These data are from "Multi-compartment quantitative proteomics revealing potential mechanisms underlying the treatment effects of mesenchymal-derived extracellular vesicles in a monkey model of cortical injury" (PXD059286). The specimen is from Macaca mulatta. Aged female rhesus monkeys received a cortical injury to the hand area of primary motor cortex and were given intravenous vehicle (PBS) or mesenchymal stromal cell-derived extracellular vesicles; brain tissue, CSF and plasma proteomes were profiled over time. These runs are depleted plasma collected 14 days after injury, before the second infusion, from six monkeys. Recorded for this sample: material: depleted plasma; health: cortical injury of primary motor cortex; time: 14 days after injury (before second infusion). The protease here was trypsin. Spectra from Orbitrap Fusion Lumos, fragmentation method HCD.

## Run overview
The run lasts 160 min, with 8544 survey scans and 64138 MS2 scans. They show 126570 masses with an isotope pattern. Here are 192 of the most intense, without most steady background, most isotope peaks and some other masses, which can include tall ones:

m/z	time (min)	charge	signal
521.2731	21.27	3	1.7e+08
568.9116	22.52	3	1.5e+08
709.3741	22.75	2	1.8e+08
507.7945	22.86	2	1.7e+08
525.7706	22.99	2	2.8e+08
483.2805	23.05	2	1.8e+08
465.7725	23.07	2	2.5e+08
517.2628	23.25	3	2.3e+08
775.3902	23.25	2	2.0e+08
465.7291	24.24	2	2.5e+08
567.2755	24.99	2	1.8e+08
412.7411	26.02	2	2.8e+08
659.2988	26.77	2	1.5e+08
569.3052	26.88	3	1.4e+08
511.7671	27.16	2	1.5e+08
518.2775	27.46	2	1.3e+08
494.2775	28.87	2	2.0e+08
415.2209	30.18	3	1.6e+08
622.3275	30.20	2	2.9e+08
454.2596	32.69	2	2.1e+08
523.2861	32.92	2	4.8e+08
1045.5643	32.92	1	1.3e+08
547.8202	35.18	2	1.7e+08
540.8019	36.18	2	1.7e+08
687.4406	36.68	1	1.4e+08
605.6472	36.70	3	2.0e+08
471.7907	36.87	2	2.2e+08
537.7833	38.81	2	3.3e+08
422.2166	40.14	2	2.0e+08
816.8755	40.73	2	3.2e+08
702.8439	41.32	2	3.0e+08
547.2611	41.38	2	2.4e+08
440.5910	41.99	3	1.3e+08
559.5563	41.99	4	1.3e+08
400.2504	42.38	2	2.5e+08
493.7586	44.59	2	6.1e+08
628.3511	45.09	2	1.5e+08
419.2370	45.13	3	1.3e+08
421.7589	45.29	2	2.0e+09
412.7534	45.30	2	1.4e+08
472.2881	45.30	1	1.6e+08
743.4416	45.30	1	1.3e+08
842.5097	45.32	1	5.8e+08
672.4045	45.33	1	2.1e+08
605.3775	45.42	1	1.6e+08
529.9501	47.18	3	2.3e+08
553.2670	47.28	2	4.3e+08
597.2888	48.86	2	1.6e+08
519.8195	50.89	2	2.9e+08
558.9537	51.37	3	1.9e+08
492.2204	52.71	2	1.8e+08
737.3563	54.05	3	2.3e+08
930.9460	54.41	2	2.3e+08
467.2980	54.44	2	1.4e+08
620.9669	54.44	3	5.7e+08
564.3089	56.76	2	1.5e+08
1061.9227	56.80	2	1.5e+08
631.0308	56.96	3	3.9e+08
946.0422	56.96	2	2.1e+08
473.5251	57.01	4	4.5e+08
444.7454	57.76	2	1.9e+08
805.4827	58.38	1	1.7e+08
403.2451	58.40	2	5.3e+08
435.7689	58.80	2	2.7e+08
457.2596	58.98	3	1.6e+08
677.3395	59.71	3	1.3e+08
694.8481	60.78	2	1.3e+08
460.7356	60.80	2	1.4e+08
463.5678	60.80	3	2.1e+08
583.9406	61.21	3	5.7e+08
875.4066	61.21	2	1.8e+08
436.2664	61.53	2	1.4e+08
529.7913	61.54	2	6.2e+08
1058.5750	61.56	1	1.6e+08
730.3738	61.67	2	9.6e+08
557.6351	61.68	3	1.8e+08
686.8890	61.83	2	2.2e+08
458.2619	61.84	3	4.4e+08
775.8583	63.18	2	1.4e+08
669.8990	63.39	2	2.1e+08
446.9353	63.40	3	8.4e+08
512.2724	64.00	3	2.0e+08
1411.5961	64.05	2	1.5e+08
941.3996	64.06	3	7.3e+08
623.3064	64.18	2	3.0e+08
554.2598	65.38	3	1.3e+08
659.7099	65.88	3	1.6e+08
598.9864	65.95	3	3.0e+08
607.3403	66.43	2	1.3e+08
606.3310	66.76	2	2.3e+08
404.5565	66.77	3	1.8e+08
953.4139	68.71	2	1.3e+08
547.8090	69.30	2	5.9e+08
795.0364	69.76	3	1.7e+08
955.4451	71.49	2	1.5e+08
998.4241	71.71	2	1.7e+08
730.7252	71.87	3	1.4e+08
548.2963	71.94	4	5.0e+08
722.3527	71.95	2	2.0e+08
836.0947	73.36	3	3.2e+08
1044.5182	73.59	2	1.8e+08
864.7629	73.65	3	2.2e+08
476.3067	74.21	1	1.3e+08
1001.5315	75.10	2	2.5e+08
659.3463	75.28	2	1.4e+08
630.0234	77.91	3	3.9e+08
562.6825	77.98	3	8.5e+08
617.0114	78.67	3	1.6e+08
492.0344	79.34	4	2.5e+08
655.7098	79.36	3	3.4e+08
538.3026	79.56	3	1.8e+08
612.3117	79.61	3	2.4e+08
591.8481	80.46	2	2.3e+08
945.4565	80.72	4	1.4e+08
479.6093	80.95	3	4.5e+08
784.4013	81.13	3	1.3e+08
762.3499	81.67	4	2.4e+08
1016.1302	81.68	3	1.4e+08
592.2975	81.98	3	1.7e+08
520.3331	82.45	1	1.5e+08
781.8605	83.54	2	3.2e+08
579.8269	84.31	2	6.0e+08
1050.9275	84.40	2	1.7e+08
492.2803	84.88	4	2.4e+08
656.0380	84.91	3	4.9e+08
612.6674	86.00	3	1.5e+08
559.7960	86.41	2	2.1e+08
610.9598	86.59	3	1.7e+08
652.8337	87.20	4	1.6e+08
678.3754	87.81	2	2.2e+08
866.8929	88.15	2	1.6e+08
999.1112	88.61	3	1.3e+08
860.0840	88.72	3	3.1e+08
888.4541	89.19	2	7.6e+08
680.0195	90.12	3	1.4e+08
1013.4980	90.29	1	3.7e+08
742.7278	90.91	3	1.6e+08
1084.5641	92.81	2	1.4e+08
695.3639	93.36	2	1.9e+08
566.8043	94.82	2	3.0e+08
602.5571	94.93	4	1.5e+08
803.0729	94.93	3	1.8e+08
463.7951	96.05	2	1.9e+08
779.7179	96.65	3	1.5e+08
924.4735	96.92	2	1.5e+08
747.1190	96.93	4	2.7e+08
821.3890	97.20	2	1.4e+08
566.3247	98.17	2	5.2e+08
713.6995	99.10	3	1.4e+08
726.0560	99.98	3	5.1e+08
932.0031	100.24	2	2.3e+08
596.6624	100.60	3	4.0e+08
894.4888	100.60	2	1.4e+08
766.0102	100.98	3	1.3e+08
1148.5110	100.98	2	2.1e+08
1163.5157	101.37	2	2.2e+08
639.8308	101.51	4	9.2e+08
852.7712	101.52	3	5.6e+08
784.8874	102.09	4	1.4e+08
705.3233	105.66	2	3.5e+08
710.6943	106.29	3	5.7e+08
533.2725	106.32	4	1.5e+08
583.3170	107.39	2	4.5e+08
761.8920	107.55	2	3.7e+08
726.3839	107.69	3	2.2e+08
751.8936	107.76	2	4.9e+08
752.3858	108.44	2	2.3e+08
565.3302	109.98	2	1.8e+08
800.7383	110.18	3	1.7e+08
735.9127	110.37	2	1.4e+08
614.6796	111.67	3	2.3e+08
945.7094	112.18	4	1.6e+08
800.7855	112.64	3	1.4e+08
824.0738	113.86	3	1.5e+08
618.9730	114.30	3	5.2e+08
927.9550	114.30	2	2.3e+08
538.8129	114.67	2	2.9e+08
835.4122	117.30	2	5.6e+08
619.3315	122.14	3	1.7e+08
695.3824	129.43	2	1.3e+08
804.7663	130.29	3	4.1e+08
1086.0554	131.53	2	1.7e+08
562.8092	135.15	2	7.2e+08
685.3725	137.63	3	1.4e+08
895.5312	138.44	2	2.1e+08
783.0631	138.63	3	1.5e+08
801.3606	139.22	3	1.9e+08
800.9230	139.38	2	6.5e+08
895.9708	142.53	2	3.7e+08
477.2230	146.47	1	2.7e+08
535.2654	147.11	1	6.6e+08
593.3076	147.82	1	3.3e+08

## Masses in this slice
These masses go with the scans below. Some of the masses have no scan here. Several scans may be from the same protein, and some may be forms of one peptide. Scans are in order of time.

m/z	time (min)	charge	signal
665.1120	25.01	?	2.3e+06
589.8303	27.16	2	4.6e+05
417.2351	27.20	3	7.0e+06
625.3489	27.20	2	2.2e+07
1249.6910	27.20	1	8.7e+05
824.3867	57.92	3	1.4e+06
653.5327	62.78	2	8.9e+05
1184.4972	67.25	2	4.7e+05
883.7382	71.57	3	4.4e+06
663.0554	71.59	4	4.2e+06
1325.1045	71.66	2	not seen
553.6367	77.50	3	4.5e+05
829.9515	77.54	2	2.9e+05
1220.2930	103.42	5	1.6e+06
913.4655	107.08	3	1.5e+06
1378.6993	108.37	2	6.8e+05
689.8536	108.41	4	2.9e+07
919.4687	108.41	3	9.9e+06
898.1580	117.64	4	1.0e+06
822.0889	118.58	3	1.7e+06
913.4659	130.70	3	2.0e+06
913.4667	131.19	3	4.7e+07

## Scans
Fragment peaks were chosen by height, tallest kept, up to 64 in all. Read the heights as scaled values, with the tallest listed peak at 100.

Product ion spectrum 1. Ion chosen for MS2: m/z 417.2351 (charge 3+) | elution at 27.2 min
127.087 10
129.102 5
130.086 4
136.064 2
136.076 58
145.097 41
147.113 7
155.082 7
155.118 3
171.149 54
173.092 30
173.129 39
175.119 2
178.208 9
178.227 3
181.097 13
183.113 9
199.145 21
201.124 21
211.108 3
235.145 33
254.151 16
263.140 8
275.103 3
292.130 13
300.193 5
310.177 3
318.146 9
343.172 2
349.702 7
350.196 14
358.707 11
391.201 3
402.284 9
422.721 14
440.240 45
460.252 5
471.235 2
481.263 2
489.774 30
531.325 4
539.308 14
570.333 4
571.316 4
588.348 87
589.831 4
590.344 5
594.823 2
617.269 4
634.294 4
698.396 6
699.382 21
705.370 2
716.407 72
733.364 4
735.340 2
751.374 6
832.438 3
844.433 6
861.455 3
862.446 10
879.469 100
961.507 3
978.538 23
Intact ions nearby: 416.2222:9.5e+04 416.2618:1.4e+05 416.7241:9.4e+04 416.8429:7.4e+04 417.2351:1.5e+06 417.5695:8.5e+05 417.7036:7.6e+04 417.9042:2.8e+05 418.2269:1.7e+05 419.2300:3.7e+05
Peptide: ATVVYQGERVK (0.99)
Ions assigned: [(147.113, "y1"), (402.284, "y3"), (531.325, "y4"), (588.348, "y5"), (716.407, "y6"), (358.707, "y6(2+)"), (879.469, "y7"), (440.240, "y7(2+)"), (978.538, "y8"), (489.774, "y8(2+)"), (539.308, "y9(2+)"), (589.831, "y10(2+)"), (173.092, "b2"), (129.102, "y1-H2O"), (130.086, "y1-NH3"), (570.333, "y5-H2O"), (571.316, "y5-NH3"), (698.396, "y6-H2O"), (699.382, "y6-NH3"), (349.702, "y6-H2O(2+)"), (350.196, "y6-NH3(2+)"), (861.455, "y7-H2O"), (862.446, "y7-NH3"), (961.507, "y8-NH3"), (481.263, "y8-NH3(2+)"), (155.082, "b2-H2O"), (254.151, "b3-H2O"), (145.097, "a2"), (171.149, "int(VV-CO)"), (173.129, "int(TV-CO)"), (183.113, "int(TV-H2O)"), (199.145, "int(VV)"), (201.124, "int(TV)"), (235.145, "int(VY-CO)"), (263.140, "int(VY)"), (292.130, "int(YQ)"), (300.193, "int(TVV)"), (343.172, "int(GER)"), (391.201, "int(VYQ)"), (471.235, "int(QGER)"), (136.076, "immonium Y")]

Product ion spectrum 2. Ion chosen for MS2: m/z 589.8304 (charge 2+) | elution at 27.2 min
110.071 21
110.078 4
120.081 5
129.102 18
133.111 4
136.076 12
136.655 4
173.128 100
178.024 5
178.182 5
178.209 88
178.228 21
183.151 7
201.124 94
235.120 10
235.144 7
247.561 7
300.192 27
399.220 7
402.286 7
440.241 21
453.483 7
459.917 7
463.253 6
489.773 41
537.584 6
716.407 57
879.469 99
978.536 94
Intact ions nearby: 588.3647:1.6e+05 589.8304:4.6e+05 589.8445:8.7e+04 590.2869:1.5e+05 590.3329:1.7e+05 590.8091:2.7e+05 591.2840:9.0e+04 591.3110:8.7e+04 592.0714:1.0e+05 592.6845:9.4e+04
Compared with scan 1, the neutral mass is about 71.04 Da lighter. Recurring here: that scan's y3, y6, y7, y7(2+), y8 and y8(2+).
Peptide: TVVYQGERVK (0.80); other (0.20)
Ions assigned: [(402.286, "y3"), (716.407, "y6"), (879.469, "y7"), (440.241, "y7(2+)"), (978.536, "y8"), (489.773, "y8(2+)"), (201.124, "b2"), (300.192, "b3"), (463.253, "b4"), (129.102, "y1-H2O"), (173.128, "a2"), (136.076, "immonium Y")]

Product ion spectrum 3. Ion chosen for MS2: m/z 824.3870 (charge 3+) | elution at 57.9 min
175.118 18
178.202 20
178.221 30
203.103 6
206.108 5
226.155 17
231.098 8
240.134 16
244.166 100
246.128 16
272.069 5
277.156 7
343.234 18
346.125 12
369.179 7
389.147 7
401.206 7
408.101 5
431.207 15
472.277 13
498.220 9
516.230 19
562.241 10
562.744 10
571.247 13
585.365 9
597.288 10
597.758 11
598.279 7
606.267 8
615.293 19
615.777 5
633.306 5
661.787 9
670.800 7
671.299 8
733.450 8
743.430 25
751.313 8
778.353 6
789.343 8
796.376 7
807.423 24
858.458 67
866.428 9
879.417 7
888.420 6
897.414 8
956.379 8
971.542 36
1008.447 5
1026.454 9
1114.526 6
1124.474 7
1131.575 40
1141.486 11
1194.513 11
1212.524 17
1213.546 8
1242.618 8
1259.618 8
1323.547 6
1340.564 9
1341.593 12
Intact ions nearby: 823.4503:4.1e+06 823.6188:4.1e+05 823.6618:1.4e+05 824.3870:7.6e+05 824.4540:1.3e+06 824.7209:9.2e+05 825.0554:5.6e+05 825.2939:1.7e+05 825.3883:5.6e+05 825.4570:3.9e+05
Peptide: EKKC(cam)SYTEDAQC(cam)IDGTIEVPK (0.99)
Ions assigned: [(244.166, "y2"), (343.234, "y3"), (472.277, "y4"), (585.365, "y5"), (743.430, "y7"), (858.458, "y8"), (971.542, "y9"), (1131.575, "y10"), (1259.618, "y11"), (633.306, "b5"), (796.376, "b6"), (897.414, "b7"), (1026.454, "b8"), (1141.486, "b9"), (571.247, "b9(2+)"), (1212.524, "b10"), (670.800, "b11(2+)"), (226.155, "y2-H2O"), (1242.618, "y11-NH3"), (240.134, "b2-H2O"), (615.293, "b5-H2O"), (778.353, "b6-H2O"), (1008.447, "b8-H2O"), (562.241, "b9-H2O(2+)"), (1194.513, "b10-H2O"), (597.758, "b10-H2O(2+)"), (1323.547, "b11-NH3"), (661.787, "b11-H2O(2+)"), (203.103, "int(TE-CO)"), (231.098, "int(TE)"), (346.125, "int(TED)"), (389.147, "int(C(cam)ID)"), (401.206, "int(GTIE)"), (562.744, "b9-H2O(2+) M+1"), (671.299, "b11(2+) M+1")]

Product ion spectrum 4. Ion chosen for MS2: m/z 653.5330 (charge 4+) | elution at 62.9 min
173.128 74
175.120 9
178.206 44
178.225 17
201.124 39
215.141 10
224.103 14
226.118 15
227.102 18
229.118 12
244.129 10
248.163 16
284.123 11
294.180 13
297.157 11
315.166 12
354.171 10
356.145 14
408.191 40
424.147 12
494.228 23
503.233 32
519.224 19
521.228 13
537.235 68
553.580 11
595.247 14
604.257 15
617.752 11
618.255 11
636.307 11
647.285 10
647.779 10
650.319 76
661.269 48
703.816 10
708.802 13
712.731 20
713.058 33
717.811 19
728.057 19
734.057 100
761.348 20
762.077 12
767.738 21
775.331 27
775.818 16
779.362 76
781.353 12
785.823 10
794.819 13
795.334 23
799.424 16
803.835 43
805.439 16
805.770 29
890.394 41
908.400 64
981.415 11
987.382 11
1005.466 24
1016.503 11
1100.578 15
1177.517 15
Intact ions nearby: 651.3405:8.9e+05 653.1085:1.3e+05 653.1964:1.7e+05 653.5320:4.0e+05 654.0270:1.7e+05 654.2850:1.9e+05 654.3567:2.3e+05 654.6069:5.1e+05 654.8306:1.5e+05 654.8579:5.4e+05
Peptide: unassigned

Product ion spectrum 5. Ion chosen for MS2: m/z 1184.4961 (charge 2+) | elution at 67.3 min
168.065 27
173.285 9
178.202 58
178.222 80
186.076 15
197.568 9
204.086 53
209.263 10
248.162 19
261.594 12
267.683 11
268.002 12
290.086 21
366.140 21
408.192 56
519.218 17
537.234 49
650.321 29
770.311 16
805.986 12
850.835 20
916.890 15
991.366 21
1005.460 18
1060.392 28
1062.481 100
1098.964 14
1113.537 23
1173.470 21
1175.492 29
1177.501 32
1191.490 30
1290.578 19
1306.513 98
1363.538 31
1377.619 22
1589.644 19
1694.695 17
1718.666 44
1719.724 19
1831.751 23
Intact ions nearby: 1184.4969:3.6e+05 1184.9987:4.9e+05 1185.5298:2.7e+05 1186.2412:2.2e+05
Peptide: ATFGC(cam)HD(-h2o)GYSLDGPEEIEC(cam)TK (0.70); AT(-h2o)FGC(cam)HDGYSLDGPEEIEC(cam)TK (0.10); other (0.20)
The site of the modification is ambiguous.
Ions assigned, assuming the first: [(248.162, "y2"), (408.192, "y3"), (537.234, "y4"), (650.321, "y5"), (1005.460, "y8"), (1062.481, "y9"), (1177.501, "y10"), (1290.578, "y11"), (1377.619, "y12"), (1694.695, "y15"), (991.366, "b9"), (1191.490, "b11"), (1306.513, "b12"), (1363.538, "b13"), (1589.644, "b15"), (1718.666, "b16"), (1831.751, "b17"), (519.218, "y4-H2O"), (1060.392, "b10-H2O"), (1173.470, "b11-H2O"), (850.835, "b16-H2O(2+)"), (1175.492, "precursor-H2O(2+)")]

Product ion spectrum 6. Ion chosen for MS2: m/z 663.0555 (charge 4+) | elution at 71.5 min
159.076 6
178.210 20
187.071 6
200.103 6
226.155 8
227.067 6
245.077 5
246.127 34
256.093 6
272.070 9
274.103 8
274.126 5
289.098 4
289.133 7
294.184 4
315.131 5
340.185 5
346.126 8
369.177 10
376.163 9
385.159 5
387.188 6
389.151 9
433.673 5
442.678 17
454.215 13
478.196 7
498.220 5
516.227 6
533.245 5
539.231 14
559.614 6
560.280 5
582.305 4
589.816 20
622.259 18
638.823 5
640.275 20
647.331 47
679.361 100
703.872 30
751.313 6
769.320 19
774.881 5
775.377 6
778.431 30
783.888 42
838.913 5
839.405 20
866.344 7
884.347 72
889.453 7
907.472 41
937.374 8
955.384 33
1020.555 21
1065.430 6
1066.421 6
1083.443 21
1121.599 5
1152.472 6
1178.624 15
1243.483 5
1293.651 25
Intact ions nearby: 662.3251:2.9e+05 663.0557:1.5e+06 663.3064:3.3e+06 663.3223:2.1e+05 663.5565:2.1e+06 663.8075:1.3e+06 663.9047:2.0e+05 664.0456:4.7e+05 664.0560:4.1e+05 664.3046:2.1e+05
Peptide: KC(cam)SYTEDAQC(cam)IDGTIEVPKC(cam)FK (0.99)
Ions assigned: [(294.184, "y2"), (454.215, "y3"), (582.305, "y4"), (679.361, "y5"), (340.185, "y5(2+)"), (778.431, "y6"), (907.472, "y7"), (1020.555, "y8"), (1121.599, "y9"), (1178.624, "y10"), (589.816, "y10(2+)"), (1293.651, "y11"), (647.331, "y11(2+)"), (703.872, "y12(2+)"), (783.888, "y13(2+)"), (289.133, "b2"), (376.163, "b3"), (539.231, "b4"), (640.275, "b5"), (769.320, "b6"), (385.159, "b6(2+)"), (884.347, "b7"), (442.678, "b7(2+)"), (955.384, "b8"), (478.196, "b8(2+)"), (1083.443, "b9"), (1243.483, "b10"), (889.453, "y7-H2O"), (638.823, "y11-NH3(2+)"), (774.881, "y13-H2O(2+)"), (775.377, "y13-NH3(2+)"), (838.913, "y14-H2O(2+)"), (839.405, "y14-NH3(2+)"), (622.259, "b5-H2O"), (751.313, "b6-H2O"), (866.344, "b7-H2O"), (433.673, "b7-H2O(2+)"), (937.374, "b8-H2O"), (1065.430, "b9-H2O"), (1066.421, "b9-NH3"), (159.076, "int(GT)"), (187.071, "int(DA)"), (200.103, "int(AQ)"), (226.155, "int(PK)"), (227.067, "int(ED-H2O)"), (245.077, "int(ED)"), (256.093, "int(DGT-H2O)"), (274.103, "int(DGT)"), (289.098, "int(QC(cam))"), (315.131, "int(DAQ)"), (346.126, "int(TED)"), (387.188, "int(IDGT)"), (389.151, "int(C(cam)ID)")]

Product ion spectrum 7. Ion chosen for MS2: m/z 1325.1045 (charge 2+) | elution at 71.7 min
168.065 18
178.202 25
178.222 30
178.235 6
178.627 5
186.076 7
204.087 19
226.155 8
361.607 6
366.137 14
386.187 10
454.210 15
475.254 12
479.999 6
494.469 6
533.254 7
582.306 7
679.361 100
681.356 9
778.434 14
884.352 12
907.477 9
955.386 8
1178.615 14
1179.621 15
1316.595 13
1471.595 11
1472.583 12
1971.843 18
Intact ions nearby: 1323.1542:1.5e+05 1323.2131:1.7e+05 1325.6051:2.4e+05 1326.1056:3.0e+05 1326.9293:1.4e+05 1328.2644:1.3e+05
Same neutral mass as scan 6, at another charge and at about the same time. Shared peaks include that scan's b7, b8, y3, y4, y5, y6, y7 and y10.
Peptide: KC(cam)SYTEDAQC(cam)IDGTIEVPKC(cam)FK (0.90)
Ions assigned: [(454.210, "y3"), (582.306, "y4"), (679.361, "y5"), (778.434, "y6"), (907.477, "y7"), (1178.615, "y10"), (884.352, "b7"), (955.386, "b8"), (1471.595, "b12"), (1316.595, "precursor-NH3(2+)"), (226.155, "int(PK)"), (386.187, "int(PKC(cam))"), (533.254, "int(PKC(cam)F)"), (1179.621, "y10 M+1")]

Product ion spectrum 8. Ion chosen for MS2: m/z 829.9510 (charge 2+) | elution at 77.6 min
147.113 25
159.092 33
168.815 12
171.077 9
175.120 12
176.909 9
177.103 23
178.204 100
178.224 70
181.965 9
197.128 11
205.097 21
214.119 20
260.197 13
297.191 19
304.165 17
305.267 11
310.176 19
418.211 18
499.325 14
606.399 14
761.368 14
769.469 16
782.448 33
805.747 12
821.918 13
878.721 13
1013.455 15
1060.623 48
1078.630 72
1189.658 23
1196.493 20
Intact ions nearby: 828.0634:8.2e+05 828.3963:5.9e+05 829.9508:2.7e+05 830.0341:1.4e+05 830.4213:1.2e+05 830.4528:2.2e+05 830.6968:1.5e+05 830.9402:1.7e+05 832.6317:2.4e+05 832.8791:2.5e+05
Peptide: GFVNYPAKPVLYYK (0.99)
Ions assigned: [(147.113, "y1"), (310.176, "y2"), (782.448, "y6"), (1078.630, "y9"), (205.097, "b2"), (304.165, "b3"), (418.211, "b4"), (177.103, "a2"), (297.191, "int(PAK)"), (606.399, "int(PAKPVL)")]

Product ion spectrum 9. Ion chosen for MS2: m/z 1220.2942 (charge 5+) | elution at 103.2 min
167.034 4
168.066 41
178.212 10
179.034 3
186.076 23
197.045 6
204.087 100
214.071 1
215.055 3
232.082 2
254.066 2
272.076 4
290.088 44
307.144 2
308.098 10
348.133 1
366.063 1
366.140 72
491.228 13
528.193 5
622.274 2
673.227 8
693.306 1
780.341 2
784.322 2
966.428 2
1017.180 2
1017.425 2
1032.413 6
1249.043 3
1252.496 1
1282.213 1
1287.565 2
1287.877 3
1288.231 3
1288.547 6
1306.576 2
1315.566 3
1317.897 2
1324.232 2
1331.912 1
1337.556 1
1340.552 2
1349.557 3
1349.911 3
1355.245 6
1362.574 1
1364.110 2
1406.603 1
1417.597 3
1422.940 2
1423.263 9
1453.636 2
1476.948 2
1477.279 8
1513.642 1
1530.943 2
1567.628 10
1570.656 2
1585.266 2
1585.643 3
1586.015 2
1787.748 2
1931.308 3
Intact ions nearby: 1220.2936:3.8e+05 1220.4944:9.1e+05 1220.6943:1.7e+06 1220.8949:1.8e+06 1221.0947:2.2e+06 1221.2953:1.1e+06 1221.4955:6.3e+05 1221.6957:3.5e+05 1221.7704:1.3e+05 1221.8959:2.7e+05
Peptide: DKATFGC(cam)HDGYSLDGPEEIEC(cam)TKLGN(HexNAc4Hex5NeuGc2)WSAMPSC(cam)K (0.90)
Ions assigned: [(307.144, "y2"), (491.228, "y4"), (622.274, "y5"), (693.306, "y6"), (966.428, "y8"), (780.341, "b7"), (1032.413, "b9"), (1252.496, "b11"), (1567.628, "b14"), (784.322, "b14(2+)"), (1362.574, "b24(2+)"), (1406.603, "y25-NH3(2+)"), (168.066, "HexNAc-2H2O oxonium"), (186.076, "HexNAc-H2O oxonium"), (204.087, "HexNAc oxonium"), (290.088, "NeuGc-H2O oxonium"), (308.098, "NeuGc oxonium"), (366.140, "HexHexNAc oxonium"), (528.193, "Hex2HexNAc oxonium"), (1287.565, "Y0(3+)"), (1355.245, "Y1(3+)"), (1422.940, "Y2(3+)"), (1476.948, "Y3(3+)"), (1477.279, "Y3(3+) M+1")]

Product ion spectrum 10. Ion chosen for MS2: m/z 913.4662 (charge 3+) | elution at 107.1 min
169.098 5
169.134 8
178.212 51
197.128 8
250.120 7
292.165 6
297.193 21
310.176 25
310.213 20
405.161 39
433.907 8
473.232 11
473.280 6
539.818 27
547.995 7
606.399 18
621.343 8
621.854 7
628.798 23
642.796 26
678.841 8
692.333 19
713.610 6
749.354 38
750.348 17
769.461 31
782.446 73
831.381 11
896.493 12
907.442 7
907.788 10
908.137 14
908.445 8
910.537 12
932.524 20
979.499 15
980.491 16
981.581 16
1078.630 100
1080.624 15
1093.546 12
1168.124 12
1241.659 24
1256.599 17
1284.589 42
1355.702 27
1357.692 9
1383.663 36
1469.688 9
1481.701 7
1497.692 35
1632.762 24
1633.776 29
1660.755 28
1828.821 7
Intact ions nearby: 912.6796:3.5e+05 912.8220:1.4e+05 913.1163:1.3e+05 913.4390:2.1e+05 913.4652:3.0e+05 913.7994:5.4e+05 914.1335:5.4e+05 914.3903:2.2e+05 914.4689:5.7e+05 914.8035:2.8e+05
Peptide: C(cam)PFPLRPDN(-nh3)GFVNYPAKPVLYYK (0.35); other (0.65)
Ions assigned: [(310.176, "y2"), (473.232, "y3"), (782.446, "y6"), (910.537, "y7"), (981.581, "y8"), (1078.630, "y9"), (539.818, "y9(2+)"), (621.343, "y10(2+)"), (405.161, "b3"), (1284.589, "b11"), (642.796, "b11(2+)"), (1383.663, "b12"), (692.333, "b12(2+)"), (1497.692, "b13"), (749.354, "b13(2+)"), (1660.755, "b14"), (1828.821, "b16"), (292.165, "y2-H2O"), (1632.762, "a14"), (907.788, "precursor-NH3(3+)"), (169.098, "int(PA)"), (169.134, "int(PV-CO)"), (197.128, "int(PV)"), (297.193, "int(PAK)"), (310.213, "int(PVL)"), (473.280, "int(PVLY)"), (606.399, "int(PAKPVL)"), (1633.776, "a14 M+1")]

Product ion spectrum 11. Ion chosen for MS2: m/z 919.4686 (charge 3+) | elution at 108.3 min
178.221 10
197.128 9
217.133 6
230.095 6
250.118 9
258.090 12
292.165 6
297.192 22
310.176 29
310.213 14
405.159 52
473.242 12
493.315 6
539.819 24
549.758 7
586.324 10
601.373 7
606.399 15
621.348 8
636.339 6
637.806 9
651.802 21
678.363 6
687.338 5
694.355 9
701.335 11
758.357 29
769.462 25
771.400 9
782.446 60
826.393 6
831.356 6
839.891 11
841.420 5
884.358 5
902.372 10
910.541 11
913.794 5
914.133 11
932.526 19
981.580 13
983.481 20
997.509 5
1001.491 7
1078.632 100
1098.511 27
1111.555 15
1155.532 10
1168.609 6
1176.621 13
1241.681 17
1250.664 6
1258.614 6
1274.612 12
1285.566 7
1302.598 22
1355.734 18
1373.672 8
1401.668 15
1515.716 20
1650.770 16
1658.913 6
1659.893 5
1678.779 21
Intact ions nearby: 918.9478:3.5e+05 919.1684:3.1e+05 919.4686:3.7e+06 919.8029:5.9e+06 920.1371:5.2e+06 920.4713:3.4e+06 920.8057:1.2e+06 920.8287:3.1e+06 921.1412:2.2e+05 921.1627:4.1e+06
Against scan 8, the neutral mass is about 1097.50 Da heavier. Shared peaks include that scan's y2, y6 and y9. Moved by the same mass: scan 8's b2 to 1302.598 (b11 here), b3 to 1401.668 (b12 here), b4 to 1515.716 (b13 here).
Peptide: C(cam)PFPLRPDN(deam)GFVNYPAKPVLYYK (0.99)
Ions assigned: [(310.176, "y2"), (473.242, "y3"), (586.324, "y4"), (782.446, "y6"), (910.541, "y7"), (981.580, "y8"), (1078.632, "y9"), (539.819, "y9(2+)"), (1241.681, "y10"), (621.348, "y10(2+)"), (1355.734, "y11"), (678.363, "y11(2+)"), (1658.913, "y14"), (1176.621, "y20(2+)"), (258.090, "b2"), (405.159, "b3"), (771.400, "b6"), (983.481, "b8"), (1098.511, "b9"), (549.758, "b9(2+)"), (1155.532, "b10"), (1302.598, "b11"), (651.802, "b11(2+)"), (1401.668, "b12"), (701.335, "b12(2+)"), (1515.716, "b13"), (758.357, "b13(2+)"), (1678.779, "b14"), (839.891, "b14(2+)"), (292.165, "y2-H2O"), (1285.566, "b11-NH3"), (230.095, "a2"), (1373.672, "a12"), (1650.770, "a14"), (913.794, "precursor-NH3(3+)"), (197.128, "int(PV)"), (297.192, "int(PAK)"), (310.213, "int(PVL)"), (493.315, "int(PAKPV)"), (606.399, "int(PAKPVL)"), (636.339, "int(PVLYY)"), (694.355, "int(PLRPDN(deam))"), (914.133, "precursor-NH3(3+) M+1")]

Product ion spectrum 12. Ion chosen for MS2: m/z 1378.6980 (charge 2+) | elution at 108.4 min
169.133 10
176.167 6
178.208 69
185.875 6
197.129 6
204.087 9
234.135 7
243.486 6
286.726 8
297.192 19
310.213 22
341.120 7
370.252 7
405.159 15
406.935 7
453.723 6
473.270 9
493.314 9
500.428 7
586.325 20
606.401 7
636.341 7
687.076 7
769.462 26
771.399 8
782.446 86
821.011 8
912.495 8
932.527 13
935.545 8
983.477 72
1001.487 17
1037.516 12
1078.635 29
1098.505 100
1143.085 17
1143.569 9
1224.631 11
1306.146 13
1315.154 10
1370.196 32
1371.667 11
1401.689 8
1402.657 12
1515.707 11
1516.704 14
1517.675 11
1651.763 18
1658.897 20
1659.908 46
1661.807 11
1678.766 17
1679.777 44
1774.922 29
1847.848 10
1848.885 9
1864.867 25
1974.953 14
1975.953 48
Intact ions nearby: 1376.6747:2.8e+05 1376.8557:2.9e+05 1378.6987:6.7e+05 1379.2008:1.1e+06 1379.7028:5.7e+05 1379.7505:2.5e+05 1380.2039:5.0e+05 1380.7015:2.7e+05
The same neutral mass as scan 11, at another charge and at about the same time. Shared peaks include scan 11's b8, b9, b13, b14, y4, y6, y9 and y14.
Peptide: C(cam)PFPLRPDN(deam)GFVNYPAKPVLYYK (0.90)
Ions assigned: [(586.325, "y4"), (782.446, "y6"), (1078.635, "y9"), (1658.897, "y14"), (405.159, "b3"), (771.399, "b6"), (983.477, "b8"), (1098.505, "b9"), (1515.707, "b13"), (1678.766, "b14"), (1974.953, "b17"), (1370.196, "precursor-NH3(2+)"), (297.192, "int(PAK)"), (310.213, "int(PVL)"), (493.314, "int(PAKPV)"), (606.401, "int(PAKPVL)"), (636.341, "int(PVLYY)"), (1516.704, "b13 M+1")]

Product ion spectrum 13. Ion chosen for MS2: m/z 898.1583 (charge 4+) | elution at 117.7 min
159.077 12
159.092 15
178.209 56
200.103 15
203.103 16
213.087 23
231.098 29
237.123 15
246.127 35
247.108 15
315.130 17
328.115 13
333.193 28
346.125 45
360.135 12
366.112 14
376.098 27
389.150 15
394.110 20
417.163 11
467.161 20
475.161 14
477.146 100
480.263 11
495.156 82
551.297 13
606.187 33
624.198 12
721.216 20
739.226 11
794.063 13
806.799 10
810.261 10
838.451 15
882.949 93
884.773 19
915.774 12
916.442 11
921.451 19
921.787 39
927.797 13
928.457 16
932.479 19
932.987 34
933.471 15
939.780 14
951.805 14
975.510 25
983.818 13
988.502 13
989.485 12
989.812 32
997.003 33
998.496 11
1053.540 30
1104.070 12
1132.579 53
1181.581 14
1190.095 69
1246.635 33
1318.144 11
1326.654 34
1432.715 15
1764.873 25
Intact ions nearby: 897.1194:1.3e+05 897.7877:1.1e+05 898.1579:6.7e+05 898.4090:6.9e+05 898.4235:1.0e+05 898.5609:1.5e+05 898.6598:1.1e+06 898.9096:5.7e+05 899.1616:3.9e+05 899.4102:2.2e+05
Peptide: C(pyrocam)SYTEDAQC(cam)IDGTIEVPKC(cam)FKEHSSLAFWK (0.70); other (0.30)
Ions assigned: [(333.193, "y2"), (480.263, "y3"), (551.297, "y4"), (838.451, "y7"), (975.510, "y8"), (1764.873, "y14"), (882.949, "y14(2+)"), (932.479, "y15(2+)"), (997.003, "y16(2+)"), (1053.540, "y17(2+)"), (1104.070, "y18(2+)"), (1132.579, "y19(2+)"), (1190.095, "y20(2+)"), (1246.635, "y21(2+)"), (1326.654, "y22(2+)"), (884.773, "y22(3+)"), (989.485, "y25(3+)"), (394.110, "b3"), (495.156, "b4"), (624.198, "b5"), (739.226, "b6"), (810.261, "b7"), (988.502, "y16-NH3(2+)"), (1181.581, "y20-NH3(2+)"), (1318.144, "y22-NH3(2+)"), (376.098, "b3-H2O"), (477.146, "b4-H2O"), (606.187, "b5-H2O"), (721.216, "b6-H2O"), (366.112, "a3"), (467.161, "a4"), (159.077, "int(GT)"), (200.103, "int(AQ)"), (203.103, "int(TE-CO)"), (213.087, "int(TE-H2O)"), (231.098, "int(TE)"), (315.130, "int(DAQ)"), (328.115, "int(TED-H2O)"), (346.125, "int(TED)"), (360.135, "int(AQC(cam))"), (389.150, "int(C(cam)ID)"), (417.163, "int(TEDA)"), (475.161, "int(DAQC(cam))"), (159.092, "immonium W"), (932.987, "y15(2+) M+1"), (989.812, "y25(3+) M+1")]

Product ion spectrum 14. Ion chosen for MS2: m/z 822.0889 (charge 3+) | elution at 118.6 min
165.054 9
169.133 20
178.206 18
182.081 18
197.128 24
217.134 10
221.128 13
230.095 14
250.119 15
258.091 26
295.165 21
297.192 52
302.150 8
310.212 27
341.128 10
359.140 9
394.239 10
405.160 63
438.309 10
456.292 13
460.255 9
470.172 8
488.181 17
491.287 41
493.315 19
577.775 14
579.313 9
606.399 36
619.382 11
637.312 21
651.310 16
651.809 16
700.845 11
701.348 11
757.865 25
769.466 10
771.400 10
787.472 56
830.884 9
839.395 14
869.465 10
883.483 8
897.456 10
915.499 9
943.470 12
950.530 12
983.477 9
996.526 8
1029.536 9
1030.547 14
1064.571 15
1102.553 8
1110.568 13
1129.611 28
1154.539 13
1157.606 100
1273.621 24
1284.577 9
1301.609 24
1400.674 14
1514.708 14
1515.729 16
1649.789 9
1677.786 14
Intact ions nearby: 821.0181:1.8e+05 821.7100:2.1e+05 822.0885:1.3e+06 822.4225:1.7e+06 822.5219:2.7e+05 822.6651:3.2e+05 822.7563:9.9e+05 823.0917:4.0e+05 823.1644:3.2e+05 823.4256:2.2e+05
Against scan 12, the neutral mass is about 292.14 Da lighter. The peaks in common include scan 12's b3, b6 and b8.
Peptide: C(cam)PFPLRPDNGFVNYPAKPVLY (0.99)
Ions assigned: [(182.081, "y1"), (295.165, "y2"), (491.287, "y4"), (619.382, "y5"), (787.472, "y7"), (950.530, "y8"), (1064.571, "y9"), (1030.547, "y18(2+)"), (258.091, "b2"), (405.160, "b3"), (771.400, "b6"), (983.477, "b8"), (1154.539, "b10"), (577.775, "b10(2+)"), (1301.609, "b11"), (651.310, "b11(2+)"), (1400.674, "b12"), (700.845, "b12(2+)"), (1514.708, "b13"), (757.865, "b13(2+)"), (1677.786, "b14"), (839.395, "b14(2+)"), (1284.577, "b11-NH3"), (830.884, "b14-NH3(2+)"), (230.095, "a2"), (1273.621, "a11"), (1649.789, "a14"), (169.133, "int(PV-CO)"), (197.128, "int(PV)"), (297.192, "int(PAK)"), (310.212, "int(PVL)"), (438.309, "int(KPVL)"), (460.255, "int(YPAK)"), (493.315, "int(PAKPV)"), (606.399, "int(PAKPVL)"), (651.809, "b11(2+) M+1"), (701.348, "b12(2+) M+1")]

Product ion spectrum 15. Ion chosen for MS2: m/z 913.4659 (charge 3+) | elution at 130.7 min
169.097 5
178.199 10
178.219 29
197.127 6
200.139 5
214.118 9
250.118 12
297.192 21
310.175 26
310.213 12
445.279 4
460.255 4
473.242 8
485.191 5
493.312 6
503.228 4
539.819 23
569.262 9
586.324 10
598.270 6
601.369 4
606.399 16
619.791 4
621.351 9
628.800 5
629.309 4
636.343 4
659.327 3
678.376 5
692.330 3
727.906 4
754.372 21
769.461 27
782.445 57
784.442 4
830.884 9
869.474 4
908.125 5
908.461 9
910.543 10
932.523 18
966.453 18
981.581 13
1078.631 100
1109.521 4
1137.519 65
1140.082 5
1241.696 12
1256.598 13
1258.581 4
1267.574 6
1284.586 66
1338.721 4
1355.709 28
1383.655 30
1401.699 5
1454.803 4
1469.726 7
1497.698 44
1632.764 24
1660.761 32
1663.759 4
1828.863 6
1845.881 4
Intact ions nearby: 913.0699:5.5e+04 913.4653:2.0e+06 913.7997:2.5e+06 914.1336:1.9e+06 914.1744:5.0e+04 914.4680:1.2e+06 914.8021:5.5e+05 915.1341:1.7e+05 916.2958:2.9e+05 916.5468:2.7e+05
Against scan 12, this peptide measures about 18.01 Da lighter. Recurring here: scan 12's y4, y6 and y9. Moved by the same mass: scan 12's b13 to 1497.698, b14 to 1660.761.
Peptide: C(pyrocam)PFPLRPDNGFVNYPAKPVLYYK (0.70); other (0.30)
Ions assigned: [(310.175, "y2"), (473.242, "y3"), (586.324, "y4"), (782.445, "y6"), (910.543, "y7"), (981.581, "y8"), (1078.631, "y9"), (539.819, "y9(2+)"), (1241.696, "y10"), (621.351, "y10(2+)"), (678.376, "y11(2+)"), (1454.803, "y12"), (727.906, "y12(2+)"), (485.191, "b4"), (598.270, "b5"), (754.372, "b6"), (966.453, "b8"), (1137.519, "b10"), (569.262, "b10(2+)"), (1284.586, "b11"), (1383.655, "b12"), (692.330, "b12(2+)"), (1497.698, "b13"), (1660.761, "b14"), (830.884, "b14(2+)"), (1828.863, "b16"), (1338.721, "y11-NH3"), (1109.521, "a10"), (1256.598, "a11"), (1632.764, "a14"), (169.097, "int(PA)"), (197.127, "int(PV)"), (200.139, "int(AK)"), (214.118, "int(VN)"), (297.192, "int(PAK)"), (310.213, "int(PVL)"), (460.255, "int(YPAK)"), (493.312, "int(PAKPV)"), (606.399, "int(PAKPVL)"), (636.343, "int(PVLYY)")]

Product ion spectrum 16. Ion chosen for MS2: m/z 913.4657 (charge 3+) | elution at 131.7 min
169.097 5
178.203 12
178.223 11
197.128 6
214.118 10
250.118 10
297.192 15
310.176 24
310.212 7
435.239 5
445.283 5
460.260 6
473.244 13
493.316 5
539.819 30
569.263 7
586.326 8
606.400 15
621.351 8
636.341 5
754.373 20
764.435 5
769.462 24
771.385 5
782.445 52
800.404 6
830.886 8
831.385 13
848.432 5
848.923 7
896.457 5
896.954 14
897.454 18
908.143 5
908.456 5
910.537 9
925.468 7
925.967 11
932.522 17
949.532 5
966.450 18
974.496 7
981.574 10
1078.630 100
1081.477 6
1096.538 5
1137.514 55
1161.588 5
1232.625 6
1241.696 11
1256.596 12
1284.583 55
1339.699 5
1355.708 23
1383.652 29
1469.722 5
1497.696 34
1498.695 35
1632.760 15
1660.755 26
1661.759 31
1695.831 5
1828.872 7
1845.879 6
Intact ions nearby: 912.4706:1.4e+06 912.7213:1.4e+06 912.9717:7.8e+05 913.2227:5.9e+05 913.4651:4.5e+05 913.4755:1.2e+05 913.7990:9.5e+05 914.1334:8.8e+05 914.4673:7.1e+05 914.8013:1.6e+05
Against scan 12, the neutral mass is about 18.01 Da lighter. The peaks in common include scan 12's y4, y6 and y9. Shifted by that mass: that scan's b13 to 1497.696, b14 to 1660.755.
Peptide: C(pyrocam)PFPLRPDNGFVNYPAKPVLYYK (0.65); other (0.35)
Ions assigned: [(310.176, "y2"), (473.244, "y3"), (586.326, "y4"), (782.445, "y6"), (910.537, "y7"), (981.574, "y8"), (1078.630, "y9"), (539.819, "y9(2+)"), (1241.696, "y10"), (621.351, "y10(2+)"), (754.373, "b6"), (966.450, "b8"), (1137.514, "b10"), (569.263, "b10(2+)"), (1284.583, "b11"), (1383.652, "b12"), (1497.696, "b13"), (1660.755, "b14"), (830.886, "b14(2+)"), (1256.596, "a11"), (1632.760, "a14"), (169.097, "int(PA)"), (197.128, "int(PV)"), (214.118, "int(VN)"), (297.192, "int(PAK)"), (310.212, "int(PVL)"), (493.316, "int(PAKPV)"), (606.400, "int(PAKPVL)"), (636.341, "int(PVLYY)"), (831.385, "b14(2+) M+1"), (1498.695, "b13 M+1"), (1661.759, "b14 M+1")]

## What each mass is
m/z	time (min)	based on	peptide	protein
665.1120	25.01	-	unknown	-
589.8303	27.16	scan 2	TVVYQGERVK (uncertain)	Beta-2-glycoprotein 1 (G7NJA8), if the peptide is right
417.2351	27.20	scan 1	ATVVYQGERVK	Beta-2-glycoprotein 1 (G7NJA8)
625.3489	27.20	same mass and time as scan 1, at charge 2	ATVVYQGERVK	Beta-2-glycoprotein 1 (G7NJA8)
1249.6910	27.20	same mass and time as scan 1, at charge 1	ATVVYQGERVK	Beta-2-glycoprotein 1 (G7NJA8)
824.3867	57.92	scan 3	EKKC(cam)SYTEDAQC(cam)IDGTIEVPK	Beta-2-glycoprotein 1 (G7NJA8)
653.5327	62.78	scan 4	unknown	-
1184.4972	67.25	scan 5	ATFGC(cam)HD(-h2o)GYSLDGPEEIEC(cam)TK (site uncertain)	Beta-2-glycoprotein 1 (G7NJA8)
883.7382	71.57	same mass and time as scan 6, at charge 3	KC(cam)SYTEDAQC(cam)IDGTIEVPKC(cam)FK	Beta-2-glycoprotein 1 (G7NJA8)
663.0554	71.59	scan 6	KC(cam)SYTEDAQC(cam)IDGTIEVPKC(cam)FK	Beta-2-glycoprotein 1 (G7NJA8)
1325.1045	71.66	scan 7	KC(cam)SYTEDAQC(cam)IDGTIEVPKC(cam)FK	Beta-2-glycoprotein 1 (G7NJA8)
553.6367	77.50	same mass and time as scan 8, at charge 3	GFVNYPAKPVLYYK	Beta-2-glycoprotein 1 (G7NJA8)
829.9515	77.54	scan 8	GFVNYPAKPVLYYK	Beta-2-glycoprotein 1 (G7NJA8)
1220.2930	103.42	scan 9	DKATFGC(cam)HDGYSLDGPEEIEC(cam)TKLGN(HexNAc4Hex5NeuGc2)WSAMPSC(cam)K	Beta-2-glycoprotein 1 (G7NJA8)
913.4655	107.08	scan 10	C(cam)PFPLRPDN(-nh3)GFVNYPAKPVLYYK (only a guess)	Beta-2-glycoprotein 1 (G7NJA8), if the peptide is right
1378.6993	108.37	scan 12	C(cam)PFPLRPDN(deam)GFVNYPAKPVLYYK	Beta-2-glycoprotein 1 (G7NJA8)
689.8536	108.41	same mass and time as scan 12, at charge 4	C(cam)PFPLRPDN(deam)GFVNYPAKPVLYYK	Beta-2-glycoprotein 1 (G7NJA8)
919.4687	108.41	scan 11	C(cam)PFPLRPDN(deam)GFVNYPAKPVLYYK	Beta-2-glycoprotein 1 (G7NJA8)
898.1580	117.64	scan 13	C(pyrocam)SYTEDAQC(cam)IDGTIEVPKC(cam)FKEHSSLAFWK (uncertain)	Beta-2-glycoprotein 1 (G7NJA8), if the peptide is right
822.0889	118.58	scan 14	C(cam)PFPLRPDNGFVNYPAKPVLY	Beta-2-glycoprotein 1 (G7NJA8)
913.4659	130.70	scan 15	C(pyrocam)PFPLRPDNGFVNYPAKPVLYYK (uncertain)	Beta-2-glycoprotein 1 (G7NJA8), if the peptide is right
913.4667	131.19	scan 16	C(pyrocam)PFPLRPDNGFVNYPAKPVLYYK (uncertain)	Beta-2-glycoprotein 1 (G7NJA8), if the peptide is right

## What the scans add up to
- Scans 1, 3, 5, 6, 7, 8, 9, 11, 12 and 14: 8 peptides of Beta-2-glycoprotein 1 (EGK_08894, G7NJA8). These scans cover residues 205-261, 271-281 and 304-327 of its 345 residues. Scans 2, 10, 13, 15 and 16 may belong here too.